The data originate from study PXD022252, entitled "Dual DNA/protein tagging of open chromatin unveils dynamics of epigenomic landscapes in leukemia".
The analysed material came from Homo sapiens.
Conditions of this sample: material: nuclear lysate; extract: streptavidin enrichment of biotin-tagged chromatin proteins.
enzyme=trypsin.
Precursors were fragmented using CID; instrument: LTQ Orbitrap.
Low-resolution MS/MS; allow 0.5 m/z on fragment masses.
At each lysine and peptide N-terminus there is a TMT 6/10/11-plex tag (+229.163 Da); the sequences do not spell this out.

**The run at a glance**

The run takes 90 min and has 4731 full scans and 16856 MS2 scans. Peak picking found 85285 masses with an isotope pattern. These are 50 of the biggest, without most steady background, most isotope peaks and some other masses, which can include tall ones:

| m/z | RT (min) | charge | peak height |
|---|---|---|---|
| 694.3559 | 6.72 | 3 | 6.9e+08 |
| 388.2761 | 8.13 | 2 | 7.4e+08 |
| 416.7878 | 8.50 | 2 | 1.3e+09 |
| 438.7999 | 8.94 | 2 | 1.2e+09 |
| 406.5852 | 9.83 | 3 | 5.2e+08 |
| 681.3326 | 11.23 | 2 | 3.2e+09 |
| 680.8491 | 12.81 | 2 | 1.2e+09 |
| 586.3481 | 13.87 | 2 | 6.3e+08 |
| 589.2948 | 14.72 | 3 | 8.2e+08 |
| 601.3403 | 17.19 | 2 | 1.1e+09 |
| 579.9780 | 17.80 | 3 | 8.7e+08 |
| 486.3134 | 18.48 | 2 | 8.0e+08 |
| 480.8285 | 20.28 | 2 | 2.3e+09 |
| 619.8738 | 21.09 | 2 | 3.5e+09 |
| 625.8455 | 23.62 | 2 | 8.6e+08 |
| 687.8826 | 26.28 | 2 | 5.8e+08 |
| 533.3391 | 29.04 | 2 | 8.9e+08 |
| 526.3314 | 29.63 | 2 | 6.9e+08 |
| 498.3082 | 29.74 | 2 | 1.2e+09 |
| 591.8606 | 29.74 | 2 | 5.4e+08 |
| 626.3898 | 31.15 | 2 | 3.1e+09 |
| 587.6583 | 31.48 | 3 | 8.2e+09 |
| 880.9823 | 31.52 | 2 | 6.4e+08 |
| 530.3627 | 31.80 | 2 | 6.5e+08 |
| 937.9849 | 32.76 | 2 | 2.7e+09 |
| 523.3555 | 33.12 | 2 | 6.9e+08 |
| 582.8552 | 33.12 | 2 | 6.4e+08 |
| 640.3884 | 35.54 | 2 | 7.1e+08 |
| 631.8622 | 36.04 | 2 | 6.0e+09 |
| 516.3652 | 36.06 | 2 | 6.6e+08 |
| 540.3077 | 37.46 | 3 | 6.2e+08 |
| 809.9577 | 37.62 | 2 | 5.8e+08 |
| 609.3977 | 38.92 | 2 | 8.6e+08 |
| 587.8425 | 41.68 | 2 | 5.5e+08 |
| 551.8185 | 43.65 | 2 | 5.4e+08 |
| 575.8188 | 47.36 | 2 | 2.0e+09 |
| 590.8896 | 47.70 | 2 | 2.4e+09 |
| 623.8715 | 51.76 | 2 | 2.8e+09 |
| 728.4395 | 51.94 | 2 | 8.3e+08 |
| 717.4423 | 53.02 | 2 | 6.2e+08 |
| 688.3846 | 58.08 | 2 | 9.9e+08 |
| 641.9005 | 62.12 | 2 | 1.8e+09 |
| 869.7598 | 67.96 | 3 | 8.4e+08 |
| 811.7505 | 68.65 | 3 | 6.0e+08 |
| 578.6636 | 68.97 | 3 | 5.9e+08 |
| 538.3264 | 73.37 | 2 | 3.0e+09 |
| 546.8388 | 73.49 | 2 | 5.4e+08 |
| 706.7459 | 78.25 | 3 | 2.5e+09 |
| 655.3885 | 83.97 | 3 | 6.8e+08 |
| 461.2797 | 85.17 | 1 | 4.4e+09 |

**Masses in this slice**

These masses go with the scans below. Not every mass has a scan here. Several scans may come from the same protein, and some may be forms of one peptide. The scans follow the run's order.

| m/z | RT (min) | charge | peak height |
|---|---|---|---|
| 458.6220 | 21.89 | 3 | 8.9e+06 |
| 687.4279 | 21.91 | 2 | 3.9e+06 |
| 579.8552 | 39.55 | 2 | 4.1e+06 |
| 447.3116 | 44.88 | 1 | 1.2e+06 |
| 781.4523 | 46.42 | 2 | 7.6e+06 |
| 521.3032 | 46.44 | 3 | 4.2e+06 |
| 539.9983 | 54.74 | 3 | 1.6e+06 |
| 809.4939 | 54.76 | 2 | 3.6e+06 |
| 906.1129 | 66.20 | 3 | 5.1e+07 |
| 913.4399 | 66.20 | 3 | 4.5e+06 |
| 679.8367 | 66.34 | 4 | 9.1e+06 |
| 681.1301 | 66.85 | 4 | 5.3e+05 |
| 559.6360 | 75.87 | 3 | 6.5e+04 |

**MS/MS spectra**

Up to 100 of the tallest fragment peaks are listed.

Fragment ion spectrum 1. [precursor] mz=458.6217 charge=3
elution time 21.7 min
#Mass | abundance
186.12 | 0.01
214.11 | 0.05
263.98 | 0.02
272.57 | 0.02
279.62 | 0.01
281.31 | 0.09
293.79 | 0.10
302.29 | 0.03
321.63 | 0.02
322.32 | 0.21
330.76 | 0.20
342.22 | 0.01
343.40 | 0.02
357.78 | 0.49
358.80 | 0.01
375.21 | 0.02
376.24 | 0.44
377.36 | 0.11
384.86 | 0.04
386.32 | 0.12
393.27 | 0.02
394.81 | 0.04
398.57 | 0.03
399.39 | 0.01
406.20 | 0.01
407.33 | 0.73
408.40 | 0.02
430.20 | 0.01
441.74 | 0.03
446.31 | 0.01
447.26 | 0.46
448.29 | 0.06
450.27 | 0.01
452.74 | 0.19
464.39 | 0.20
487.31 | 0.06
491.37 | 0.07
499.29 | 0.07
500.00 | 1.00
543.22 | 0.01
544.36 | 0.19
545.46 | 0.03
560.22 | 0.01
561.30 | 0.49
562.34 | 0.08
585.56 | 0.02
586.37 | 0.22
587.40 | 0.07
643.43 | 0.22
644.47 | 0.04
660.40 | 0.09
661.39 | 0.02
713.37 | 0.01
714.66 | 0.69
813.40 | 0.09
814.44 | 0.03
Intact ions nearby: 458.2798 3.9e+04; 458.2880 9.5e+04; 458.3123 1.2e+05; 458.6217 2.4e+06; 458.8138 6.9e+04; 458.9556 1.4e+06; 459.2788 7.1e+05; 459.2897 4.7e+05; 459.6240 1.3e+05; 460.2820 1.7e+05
Call: ISGVQVNAK, probability 99%
Fragment ions: {"500.00": "b8^2+", "407.33": "b6^2+", "561.30": "y3", "357.78": "b5^2+", "447.26": "y2", "376.24": "y1", "586.37": "b4", "464.39": "b7^2+", "330.76": "y4^2+", "544.36": "y3-NH3", "452.74": "p-H2O^3+", "377.36": "y1 13C", "293.79": "b4^2+", "660.40": "y4", "281.31": "y3^2+", "813.40": "b6", "562.34": "y3 13C", "587.40": "b4 13C", "448.29": "y2 13C", "487.31": "b3", "394.81": "y5^2+", "814.44": "b6 13C", "545.46": "y3-NH3 13C", "661.39": "y4 13C"}

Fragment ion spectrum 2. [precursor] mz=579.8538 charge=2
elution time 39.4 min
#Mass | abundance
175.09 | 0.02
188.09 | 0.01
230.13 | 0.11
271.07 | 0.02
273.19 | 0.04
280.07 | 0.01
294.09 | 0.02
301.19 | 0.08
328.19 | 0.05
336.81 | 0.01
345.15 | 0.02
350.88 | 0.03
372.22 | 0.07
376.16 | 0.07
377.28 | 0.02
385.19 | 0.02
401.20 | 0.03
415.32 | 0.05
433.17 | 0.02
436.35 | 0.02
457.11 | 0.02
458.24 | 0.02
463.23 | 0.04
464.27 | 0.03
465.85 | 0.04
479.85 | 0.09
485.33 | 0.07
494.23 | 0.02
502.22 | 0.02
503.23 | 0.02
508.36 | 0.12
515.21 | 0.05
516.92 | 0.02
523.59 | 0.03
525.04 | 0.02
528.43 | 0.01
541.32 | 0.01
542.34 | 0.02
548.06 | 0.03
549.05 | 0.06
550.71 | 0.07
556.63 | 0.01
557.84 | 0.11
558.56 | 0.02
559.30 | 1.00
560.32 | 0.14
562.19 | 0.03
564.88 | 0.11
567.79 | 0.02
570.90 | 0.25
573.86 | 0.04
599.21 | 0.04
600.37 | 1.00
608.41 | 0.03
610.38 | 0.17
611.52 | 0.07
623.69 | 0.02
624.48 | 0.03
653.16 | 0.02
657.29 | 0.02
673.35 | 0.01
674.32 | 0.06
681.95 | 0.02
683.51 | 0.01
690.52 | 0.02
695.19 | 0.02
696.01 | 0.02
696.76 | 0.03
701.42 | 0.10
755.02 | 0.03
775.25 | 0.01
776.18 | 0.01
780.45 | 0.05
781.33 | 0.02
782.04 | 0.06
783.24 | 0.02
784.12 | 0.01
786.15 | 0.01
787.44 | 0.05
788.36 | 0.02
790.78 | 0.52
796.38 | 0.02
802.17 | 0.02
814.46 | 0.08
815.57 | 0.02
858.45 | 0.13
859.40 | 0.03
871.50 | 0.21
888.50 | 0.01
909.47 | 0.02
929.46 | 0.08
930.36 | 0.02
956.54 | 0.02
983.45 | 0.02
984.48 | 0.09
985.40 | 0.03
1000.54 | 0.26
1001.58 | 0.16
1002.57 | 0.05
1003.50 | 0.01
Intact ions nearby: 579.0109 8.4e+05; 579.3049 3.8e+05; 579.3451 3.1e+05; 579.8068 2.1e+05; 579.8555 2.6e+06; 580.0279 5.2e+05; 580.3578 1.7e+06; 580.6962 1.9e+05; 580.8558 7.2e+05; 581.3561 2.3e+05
Call: AALDTLGLR, probability 99%
Fragment ions: {"559.30": "y5", "600.37": "b4", "570.90": "p-H2O^2+", "871.50": "b7", "560.32": "y5 13C", "858.45": "y8", "230.13": "y4^2+", "701.42": "b5", "984.48": "b8", "301.19": "b1", "814.46": "b6", "372.22": "b2", "485.33": "b3", "674.32": "y6", "328.19": "y3-NH3", "787.44": "y7", "273.19": "a1", "985.40": "b8 13C", "859.40": "y8 13C", "175.09": "y1", "458.24": "y4", "815.57": "b6 13C", "345.15": "y3", "788.36": "y7 13C"}

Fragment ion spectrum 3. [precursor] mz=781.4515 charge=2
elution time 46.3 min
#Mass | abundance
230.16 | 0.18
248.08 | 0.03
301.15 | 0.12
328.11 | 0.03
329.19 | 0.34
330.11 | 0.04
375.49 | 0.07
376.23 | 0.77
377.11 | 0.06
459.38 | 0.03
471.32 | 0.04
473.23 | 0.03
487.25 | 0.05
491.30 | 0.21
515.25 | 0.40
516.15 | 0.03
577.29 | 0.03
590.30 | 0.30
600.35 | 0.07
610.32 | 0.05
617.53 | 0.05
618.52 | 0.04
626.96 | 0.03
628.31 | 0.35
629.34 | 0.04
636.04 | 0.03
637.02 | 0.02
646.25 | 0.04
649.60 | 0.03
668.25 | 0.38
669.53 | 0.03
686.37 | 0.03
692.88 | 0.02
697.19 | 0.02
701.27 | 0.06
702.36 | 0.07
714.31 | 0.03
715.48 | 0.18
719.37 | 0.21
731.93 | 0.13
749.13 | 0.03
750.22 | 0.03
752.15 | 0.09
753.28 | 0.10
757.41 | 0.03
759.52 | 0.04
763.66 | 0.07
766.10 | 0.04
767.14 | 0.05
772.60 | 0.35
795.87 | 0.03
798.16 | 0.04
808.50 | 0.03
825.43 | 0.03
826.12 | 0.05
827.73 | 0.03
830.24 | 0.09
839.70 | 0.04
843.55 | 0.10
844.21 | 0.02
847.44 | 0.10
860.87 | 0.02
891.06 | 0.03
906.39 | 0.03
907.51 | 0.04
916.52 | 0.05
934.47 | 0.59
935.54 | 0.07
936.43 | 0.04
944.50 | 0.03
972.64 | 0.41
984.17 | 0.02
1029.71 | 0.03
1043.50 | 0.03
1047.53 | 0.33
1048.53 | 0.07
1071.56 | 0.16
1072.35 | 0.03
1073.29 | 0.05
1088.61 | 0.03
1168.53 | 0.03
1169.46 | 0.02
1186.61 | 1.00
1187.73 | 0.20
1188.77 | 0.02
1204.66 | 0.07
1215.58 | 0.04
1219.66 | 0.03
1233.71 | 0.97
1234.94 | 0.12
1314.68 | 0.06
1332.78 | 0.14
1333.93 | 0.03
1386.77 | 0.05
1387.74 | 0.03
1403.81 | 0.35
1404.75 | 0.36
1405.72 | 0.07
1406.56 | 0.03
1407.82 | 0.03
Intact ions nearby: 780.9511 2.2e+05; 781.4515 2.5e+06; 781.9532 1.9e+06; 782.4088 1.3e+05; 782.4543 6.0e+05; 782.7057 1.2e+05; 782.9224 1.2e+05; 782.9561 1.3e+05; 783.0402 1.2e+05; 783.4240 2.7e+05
Call: VWLSQEVDK, probability 99%
Fragment ions: {"1186.61": "b8", "1233.71": "y8", "376.23": "y1", "934.47": "y6", "972.64": "b6", "515.25": "b2", "772.60": "p-H2O^2+", "628.31": "b3", "329.19": "b1", "1047.53": "y7", "590.30": "y3", "491.30": "y2", "719.37": "y4", "1187.73": "b8 13C", "715.48": "b4", "1071.56": "b7", "301.15": "a1", "847.44": "y5", "843.55": "b5", "702.36": "y4-NH3", "600.35": "a3", "935.54": "y6 13C", "1048.53": "y7 13C", "377.11": "y1 13C", "701.27": "y4-H2O", "487.25": "a2", "610.32": "b3-H2O", "916.52": "y6-H2O", "1215.58": "y8-H2O", "629.34": "b3 13C", "516.15": "b2 13C", "944.50": "a6", "825.43": "b5-H2O", "473.23": "y2-H2O", "1168.53": "b8-H2O", "1169.46": "b8-H2O 13C"}

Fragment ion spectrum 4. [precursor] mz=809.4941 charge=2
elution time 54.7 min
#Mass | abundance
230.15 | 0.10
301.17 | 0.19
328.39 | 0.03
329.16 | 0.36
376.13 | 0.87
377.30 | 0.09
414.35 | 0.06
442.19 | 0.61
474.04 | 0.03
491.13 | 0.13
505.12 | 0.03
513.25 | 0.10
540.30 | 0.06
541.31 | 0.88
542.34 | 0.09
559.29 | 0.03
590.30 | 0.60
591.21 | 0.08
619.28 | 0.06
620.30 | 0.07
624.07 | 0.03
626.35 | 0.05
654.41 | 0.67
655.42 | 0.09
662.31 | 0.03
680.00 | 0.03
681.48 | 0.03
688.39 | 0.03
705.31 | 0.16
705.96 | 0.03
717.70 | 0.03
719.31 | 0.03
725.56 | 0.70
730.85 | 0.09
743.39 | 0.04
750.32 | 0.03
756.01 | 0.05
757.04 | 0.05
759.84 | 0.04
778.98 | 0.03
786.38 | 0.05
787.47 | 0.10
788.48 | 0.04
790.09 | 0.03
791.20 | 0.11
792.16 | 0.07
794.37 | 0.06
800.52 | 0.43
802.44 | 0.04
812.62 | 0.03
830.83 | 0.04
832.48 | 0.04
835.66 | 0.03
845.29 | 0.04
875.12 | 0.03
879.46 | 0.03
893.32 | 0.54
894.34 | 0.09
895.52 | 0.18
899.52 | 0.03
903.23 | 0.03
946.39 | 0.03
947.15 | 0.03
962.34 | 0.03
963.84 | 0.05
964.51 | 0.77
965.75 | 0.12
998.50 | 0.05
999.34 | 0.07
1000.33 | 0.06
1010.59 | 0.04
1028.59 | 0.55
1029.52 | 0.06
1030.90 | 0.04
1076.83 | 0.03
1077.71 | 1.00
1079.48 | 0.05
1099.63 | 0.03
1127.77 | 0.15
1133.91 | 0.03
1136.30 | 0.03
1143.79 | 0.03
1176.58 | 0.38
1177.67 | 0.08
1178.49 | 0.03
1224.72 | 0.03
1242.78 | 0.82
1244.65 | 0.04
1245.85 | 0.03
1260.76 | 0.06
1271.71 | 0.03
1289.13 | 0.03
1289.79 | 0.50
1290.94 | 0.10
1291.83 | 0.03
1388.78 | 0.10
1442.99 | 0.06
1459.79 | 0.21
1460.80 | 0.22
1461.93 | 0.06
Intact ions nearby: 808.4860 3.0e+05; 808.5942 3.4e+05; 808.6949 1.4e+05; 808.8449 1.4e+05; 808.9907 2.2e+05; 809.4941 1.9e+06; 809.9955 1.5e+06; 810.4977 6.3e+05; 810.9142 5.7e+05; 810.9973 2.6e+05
Call: VLVIASTDVDK, probability 99%
Fragment ions: {"1077.71": "y8", "541.31": "b3", "376.13": "y1", "1242.78": "b10", "964.51": "y7", "725.56": "b5", "654.41": "b4", "442.19": "b2", "590.30": "y3", "1028.59": "b8", "893.32": "y6", "1289.79": "y10", "800.52": "p-H2O^2+", "1176.58": "y9", "329.16": "b1", "301.17": "a1", "895.52": "b7-H2O", "705.31": "y4", "1127.77": "b9", "491.13": "y2", "513.25": "a3", "1290.94": "y10 13C", "655.42": "b4 13C", "377.30": "y1 13C", "894.34": "y6 13C", "542.34": "b3 13C", "591.21": "y3 13C", "1177.67": "y9 13C", "794.37": "b6-H2O", "1029.52": "b8 13C", "414.35": "a2", "626.35": "a4", "1010.59": "b8-H2O", "1271.71": "y10-H2O", "1099.63": "a9", "688.39": "y4-NH3", "1224.72": "b10-H2O", "812.62": "b6", "946.39": "y7-H2O"}

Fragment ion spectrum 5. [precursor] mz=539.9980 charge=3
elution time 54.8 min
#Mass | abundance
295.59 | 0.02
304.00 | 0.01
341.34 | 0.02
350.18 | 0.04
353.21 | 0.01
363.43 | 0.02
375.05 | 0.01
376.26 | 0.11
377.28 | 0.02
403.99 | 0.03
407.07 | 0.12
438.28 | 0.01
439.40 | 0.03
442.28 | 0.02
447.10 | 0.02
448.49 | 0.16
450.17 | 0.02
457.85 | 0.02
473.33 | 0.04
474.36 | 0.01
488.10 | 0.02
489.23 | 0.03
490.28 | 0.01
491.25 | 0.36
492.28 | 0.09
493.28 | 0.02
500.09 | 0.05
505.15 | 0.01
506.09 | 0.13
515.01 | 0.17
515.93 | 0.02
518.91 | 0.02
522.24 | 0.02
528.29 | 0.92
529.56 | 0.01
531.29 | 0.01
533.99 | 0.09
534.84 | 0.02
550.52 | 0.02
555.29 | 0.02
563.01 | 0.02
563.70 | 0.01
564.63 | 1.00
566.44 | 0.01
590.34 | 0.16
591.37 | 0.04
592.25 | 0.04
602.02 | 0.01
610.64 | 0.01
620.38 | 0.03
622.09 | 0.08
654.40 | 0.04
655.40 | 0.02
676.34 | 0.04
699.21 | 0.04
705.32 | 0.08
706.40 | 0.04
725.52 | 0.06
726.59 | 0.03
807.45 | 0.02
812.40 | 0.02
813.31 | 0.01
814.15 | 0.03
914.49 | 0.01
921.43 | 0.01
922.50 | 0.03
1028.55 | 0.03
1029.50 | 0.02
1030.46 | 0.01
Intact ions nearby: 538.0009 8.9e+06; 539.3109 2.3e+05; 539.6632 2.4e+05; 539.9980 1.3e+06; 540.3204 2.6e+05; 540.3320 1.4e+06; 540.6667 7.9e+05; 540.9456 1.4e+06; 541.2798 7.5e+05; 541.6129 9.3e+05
Same neutral mass as scan 4, at another charge and at about the same time. Recurring here: that scan's b4, b5, b6, b8, y1, y2, y3 and y4.
Call: VLVIASTDVDK, probability 99%
Fragment ions: {"564.63": "b9^2+", "491.25": "y2", "515.01": "b8^2+", "590.34": "y3", "448.49": "b7-H2O^2+", "407.07": "b6^2+", "376.26": "y1", "533.99": "p-H2O^3+", "492.28": "y2 13C", "705.32": "y4", "622.09": "b10^2+", "725.52": "b5", "706.40": "y4 13C", "654.40": "b4", "591.37": "y3 13C", "473.33": "y2-H2O", "726.59": "b5 13C", "1028.55": "b8", "812.40": "b6", "655.40": "b4 13C", "442.28": "b2", "377.28": "y1 13C", "1029.50": "b8 13C", "474.36": "y2-H2O 13C", "813.31": "b6 13C"}

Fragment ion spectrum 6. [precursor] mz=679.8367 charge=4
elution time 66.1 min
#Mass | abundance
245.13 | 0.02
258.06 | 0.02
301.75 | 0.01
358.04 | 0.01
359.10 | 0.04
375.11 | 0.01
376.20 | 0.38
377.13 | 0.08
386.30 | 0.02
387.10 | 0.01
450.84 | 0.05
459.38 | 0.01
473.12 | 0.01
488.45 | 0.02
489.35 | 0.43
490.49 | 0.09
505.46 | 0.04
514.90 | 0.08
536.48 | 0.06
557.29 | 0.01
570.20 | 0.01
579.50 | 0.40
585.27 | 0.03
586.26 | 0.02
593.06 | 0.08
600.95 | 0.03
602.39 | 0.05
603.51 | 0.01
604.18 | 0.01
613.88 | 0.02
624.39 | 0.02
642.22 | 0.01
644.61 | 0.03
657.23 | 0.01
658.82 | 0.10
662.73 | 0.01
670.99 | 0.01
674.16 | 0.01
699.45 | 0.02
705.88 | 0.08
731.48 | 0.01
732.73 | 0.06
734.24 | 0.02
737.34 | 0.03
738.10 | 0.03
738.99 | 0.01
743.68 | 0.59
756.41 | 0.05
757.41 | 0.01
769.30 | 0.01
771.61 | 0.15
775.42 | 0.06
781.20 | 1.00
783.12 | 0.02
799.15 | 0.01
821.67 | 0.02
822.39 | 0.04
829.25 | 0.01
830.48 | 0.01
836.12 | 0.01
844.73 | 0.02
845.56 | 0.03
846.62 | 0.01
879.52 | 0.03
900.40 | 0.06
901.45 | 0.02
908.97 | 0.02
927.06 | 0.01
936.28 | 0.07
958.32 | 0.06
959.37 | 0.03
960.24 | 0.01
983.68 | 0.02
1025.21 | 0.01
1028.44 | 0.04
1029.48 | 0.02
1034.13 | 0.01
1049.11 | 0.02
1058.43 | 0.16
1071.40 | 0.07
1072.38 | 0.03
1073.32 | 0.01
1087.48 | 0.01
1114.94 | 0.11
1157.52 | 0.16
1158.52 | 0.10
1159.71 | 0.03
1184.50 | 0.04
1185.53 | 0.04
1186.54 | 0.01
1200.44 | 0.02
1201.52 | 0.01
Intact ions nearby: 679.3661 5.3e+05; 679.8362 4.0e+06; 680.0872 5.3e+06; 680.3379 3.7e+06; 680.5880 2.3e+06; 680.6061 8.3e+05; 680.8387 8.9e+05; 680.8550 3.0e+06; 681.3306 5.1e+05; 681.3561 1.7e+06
Call: EPEGEEQEPQEMDIDEILK, probability 99%
Fragment ions: {"489.35": "y2", "579.50": "b8^2+", "376.20": "y1", "1157.52": "b8", "1058.43": "b16^2+", "771.61": "y11-H2O^2+", "1114.94": "b17^2+", "658.82": "y9-H2O^2+", "1158.52": "b8 13C", "490.49": "y2 13C", "377.13": "y1 13C", "900.40": "b6", "756.41": "b11^2+", "602.39": "y3", "359.10": "b1", "1028.44": "b7", "879.52": "b13^2+", "585.27": "b3", "901.45": "b6 13C", "1029.48": "b7 13C", "586.26": "b3 13C", "603.51": "y3 13C"}

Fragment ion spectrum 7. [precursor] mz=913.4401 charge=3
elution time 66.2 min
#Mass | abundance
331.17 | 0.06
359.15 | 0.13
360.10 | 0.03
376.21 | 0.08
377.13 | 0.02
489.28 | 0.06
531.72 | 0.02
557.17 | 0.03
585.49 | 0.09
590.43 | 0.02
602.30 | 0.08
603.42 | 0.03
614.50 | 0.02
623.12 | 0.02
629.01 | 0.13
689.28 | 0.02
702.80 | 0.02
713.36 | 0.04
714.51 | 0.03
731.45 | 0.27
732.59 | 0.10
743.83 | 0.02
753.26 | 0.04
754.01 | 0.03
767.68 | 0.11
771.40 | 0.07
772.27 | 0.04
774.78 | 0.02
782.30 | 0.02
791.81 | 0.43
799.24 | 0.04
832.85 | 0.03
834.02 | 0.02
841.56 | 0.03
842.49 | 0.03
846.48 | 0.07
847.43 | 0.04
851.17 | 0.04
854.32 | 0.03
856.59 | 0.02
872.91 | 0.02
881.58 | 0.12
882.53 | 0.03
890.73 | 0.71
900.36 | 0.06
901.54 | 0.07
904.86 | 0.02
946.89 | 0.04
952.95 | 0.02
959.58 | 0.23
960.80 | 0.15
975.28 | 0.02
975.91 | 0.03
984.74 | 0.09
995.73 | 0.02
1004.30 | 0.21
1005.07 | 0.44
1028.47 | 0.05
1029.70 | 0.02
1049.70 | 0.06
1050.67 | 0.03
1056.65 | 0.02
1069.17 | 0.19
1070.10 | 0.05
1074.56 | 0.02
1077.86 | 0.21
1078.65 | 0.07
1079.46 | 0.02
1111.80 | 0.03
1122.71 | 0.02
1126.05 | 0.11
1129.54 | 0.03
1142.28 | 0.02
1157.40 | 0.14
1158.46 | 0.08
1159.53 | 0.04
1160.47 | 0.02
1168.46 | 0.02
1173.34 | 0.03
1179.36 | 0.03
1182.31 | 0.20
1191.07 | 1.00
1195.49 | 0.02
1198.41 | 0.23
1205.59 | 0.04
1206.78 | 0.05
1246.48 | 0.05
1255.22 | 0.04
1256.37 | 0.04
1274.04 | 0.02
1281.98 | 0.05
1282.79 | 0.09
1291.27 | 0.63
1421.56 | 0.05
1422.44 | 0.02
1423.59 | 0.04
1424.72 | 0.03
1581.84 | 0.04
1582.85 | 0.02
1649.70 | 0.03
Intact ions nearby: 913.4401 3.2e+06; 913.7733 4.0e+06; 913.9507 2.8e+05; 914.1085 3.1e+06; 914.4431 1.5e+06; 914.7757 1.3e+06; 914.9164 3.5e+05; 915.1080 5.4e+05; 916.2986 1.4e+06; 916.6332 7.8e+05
Call: no reliable match

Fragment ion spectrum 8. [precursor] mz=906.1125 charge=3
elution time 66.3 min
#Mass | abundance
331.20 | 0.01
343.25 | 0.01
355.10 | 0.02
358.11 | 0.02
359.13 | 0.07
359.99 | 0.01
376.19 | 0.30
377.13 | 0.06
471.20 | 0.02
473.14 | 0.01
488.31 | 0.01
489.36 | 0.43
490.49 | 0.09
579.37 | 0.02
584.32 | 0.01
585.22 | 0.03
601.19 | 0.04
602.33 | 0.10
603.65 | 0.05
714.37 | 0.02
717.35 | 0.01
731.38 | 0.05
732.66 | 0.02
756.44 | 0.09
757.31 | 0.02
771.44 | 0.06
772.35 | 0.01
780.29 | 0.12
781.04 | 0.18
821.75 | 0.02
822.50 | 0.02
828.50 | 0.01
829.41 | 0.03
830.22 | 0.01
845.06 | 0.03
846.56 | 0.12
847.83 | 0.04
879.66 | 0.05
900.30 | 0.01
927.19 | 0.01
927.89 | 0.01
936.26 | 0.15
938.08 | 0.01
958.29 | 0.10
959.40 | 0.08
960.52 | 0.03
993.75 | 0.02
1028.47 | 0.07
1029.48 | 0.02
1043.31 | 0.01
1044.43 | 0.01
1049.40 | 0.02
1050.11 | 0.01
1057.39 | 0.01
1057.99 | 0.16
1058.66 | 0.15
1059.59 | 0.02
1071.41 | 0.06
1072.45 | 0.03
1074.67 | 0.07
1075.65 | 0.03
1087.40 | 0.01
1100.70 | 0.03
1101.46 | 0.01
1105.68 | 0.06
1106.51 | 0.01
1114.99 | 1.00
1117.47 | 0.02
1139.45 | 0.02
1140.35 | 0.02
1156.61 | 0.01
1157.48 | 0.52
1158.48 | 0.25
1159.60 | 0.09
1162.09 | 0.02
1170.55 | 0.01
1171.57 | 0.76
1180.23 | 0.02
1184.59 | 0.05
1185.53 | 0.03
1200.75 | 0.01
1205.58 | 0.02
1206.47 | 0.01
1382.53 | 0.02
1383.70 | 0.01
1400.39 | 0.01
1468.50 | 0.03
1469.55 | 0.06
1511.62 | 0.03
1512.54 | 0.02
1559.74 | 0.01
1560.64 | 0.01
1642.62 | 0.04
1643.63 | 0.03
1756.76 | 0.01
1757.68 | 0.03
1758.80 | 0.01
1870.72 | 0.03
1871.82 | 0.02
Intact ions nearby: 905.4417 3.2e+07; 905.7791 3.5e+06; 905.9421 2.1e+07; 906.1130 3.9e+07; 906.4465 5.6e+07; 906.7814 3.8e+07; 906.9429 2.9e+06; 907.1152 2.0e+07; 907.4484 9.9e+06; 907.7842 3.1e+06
Same neutral mass as scan 6, in a different charge state and at about the same time. Shared peaks include scan 6's b7, b8, b11^2+, b13^2+, b17^2+, y1, y2 and y3.
Call: EPEGEEQEPQEMDIDEILK, probability 99%
Fragment ions: {"1114.99": "b17^2+", "1157.48": "b8", "489.36": "y2", "376.19": "y1", "1158.48": "b8 13C", "936.26": "b14^2+", "846.56": "y5", "780.29": "y11^2+", "602.33": "y3", "756.44": "b11^2+", "490.49": "y2 13C", "1028.47": "b7", "359.13": "b1", "1074.67": "y7", "771.44": "b5", "377.13": "y1 13C", "1105.68": "b17-H2O^2+", "879.66": "b13^2+", "731.38": "y4", "1642.62": "b12", "845.06": "y12^2+", "829.41": "y5-NH3", "1511.62": "b11", "585.22": "b3", "1075.65": "y7 13C", "1643.63": "b12 13C", "1870.72": "b14", "1757.68": "b13", "1029.48": "b7 13C", "1382.53": "b10", "1512.54": "b11 13C", "1139.45": "b8-H2O", "993.75": "b15^2+", "821.75": "b12^2+", "1871.82": "b14 13C", "1140.35": "b8-H2O 13C", "359.99": "b1 13C", "1758.80": "b13 13C", "1383.70": "b10 13C", "772.35": "b5 13C", "830.22": "y5-NH3 13C"}

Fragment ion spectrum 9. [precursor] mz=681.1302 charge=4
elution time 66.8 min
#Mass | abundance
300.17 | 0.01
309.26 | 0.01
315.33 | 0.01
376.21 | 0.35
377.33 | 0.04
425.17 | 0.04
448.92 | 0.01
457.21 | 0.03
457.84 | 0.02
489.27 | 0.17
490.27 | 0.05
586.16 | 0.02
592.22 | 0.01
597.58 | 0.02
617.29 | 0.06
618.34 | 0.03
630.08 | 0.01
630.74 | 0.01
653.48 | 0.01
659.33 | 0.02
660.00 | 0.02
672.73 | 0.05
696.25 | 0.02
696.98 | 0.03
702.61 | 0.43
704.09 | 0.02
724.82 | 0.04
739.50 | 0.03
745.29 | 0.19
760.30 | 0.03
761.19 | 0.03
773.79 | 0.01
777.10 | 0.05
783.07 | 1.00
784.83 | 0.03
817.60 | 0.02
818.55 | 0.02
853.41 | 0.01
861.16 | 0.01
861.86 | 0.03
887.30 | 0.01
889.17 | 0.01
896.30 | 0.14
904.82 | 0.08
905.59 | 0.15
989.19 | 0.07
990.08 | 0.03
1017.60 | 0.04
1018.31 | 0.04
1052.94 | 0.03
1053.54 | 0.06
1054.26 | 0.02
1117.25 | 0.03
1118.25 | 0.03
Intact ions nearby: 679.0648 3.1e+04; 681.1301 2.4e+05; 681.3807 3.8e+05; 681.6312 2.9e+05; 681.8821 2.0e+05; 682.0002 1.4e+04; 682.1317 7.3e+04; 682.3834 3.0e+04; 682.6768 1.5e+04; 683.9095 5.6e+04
Call: LGELTMQLHPVADSSPAGAQIK, probability 99%
Fragment ions: {"376.21": "y1", "745.29": "y5", "489.27": "y2", "904.82": "b15^2+", "989.19": "b17^2+", "617.29": "y3", "490.27": "y2 13C", "377.33": "y1 13C", "724.82": "b11^2+", "1017.60": "b18^2+", "1052.94": "b19^2+", "1117.25": "b20^2+", "618.34": "y3 13C", "760.30": "b12^2+", "457.21": "y7^2+"}

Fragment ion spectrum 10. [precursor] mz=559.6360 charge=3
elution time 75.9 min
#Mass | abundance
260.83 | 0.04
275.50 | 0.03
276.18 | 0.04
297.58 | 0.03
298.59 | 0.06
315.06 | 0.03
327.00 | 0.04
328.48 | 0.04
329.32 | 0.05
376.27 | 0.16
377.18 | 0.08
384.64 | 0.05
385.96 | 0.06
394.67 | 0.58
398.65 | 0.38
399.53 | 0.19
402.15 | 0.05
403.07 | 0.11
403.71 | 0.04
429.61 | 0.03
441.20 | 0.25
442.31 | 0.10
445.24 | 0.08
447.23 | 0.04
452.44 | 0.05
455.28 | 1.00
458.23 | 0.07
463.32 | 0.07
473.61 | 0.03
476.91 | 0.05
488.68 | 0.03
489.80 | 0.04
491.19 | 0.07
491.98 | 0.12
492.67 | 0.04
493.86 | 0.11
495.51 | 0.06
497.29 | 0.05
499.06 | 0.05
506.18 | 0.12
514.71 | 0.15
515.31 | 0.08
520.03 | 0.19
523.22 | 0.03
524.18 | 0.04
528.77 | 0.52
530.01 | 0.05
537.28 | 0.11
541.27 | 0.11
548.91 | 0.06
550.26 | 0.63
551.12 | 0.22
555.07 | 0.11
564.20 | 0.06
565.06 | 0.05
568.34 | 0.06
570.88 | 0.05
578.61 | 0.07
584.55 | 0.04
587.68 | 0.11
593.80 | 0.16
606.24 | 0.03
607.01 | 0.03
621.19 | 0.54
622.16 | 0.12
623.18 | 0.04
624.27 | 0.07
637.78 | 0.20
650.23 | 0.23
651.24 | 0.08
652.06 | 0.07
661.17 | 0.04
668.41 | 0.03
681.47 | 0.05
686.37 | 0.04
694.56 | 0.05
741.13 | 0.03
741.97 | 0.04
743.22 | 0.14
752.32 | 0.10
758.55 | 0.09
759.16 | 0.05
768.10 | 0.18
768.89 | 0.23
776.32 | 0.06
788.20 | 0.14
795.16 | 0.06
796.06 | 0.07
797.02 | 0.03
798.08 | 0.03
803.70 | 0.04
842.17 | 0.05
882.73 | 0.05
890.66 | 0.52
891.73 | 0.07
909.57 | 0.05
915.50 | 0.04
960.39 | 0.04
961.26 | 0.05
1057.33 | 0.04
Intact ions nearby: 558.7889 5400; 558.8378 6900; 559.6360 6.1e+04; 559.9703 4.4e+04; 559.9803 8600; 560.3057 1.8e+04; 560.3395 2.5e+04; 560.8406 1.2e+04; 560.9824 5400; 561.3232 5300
Call: HGSGLDLFAFIDR, probability 99%
Fragment ions: {"455.28": "b7^2+", "550.26": "y4", "621.19": "y5", "528.77": "b8^2+", "398.65": "b6^2+", "441.20": "y7^2+", "551.12": "y4 13C", "637.78": "b10^2+", "622.16": "y5 13C", "555.07": "y9^2+ or b9-H2O^2+", "403.07": "y3", "752.32": "b12^2+", "568.34": "b4", "909.57": "b7"}

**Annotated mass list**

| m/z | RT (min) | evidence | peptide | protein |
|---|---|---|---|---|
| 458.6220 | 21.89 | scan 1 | ISGVQVNAK | CHD1 |
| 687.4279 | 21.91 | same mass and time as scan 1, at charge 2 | ISGVQVNAK | CHD1 |
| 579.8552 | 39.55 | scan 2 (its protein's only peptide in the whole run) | AALDTLGLR | C6orf47 (rests on one peptide) |
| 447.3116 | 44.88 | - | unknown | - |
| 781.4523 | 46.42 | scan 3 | VWLSQEVDK | SPAG5 |
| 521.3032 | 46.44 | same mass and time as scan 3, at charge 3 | VWLSQEVDK | SPAG5 |
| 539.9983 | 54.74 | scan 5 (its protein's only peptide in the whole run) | VLVIASTDVDK | EIF2A (rests on one peptide) |
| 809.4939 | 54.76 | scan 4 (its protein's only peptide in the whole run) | VLVIASTDVDK | EIF2A (rests on one peptide) |
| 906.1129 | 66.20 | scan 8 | EPEGEEQEPQEMDIDEILK | CHD1 |
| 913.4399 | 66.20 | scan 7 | unknown | - |
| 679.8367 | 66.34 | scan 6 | EPEGEEQEPQEMDIDEILK | CHD1 |
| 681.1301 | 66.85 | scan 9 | LGELTMQLHPVADSSPAGAQIK | a variant or close relative of BACC1 |
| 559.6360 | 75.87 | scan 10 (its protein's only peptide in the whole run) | HGSGLDLFAFIDR | PASK (rests on one peptide) |

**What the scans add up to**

- Scans 1, 6 and 8: 2 peptides of Chromodomain-helicase-DNA-binding protein 1 (CHD1, O14646). These scans cover residues 979-997 and 1204-1212 of its 1710 residues.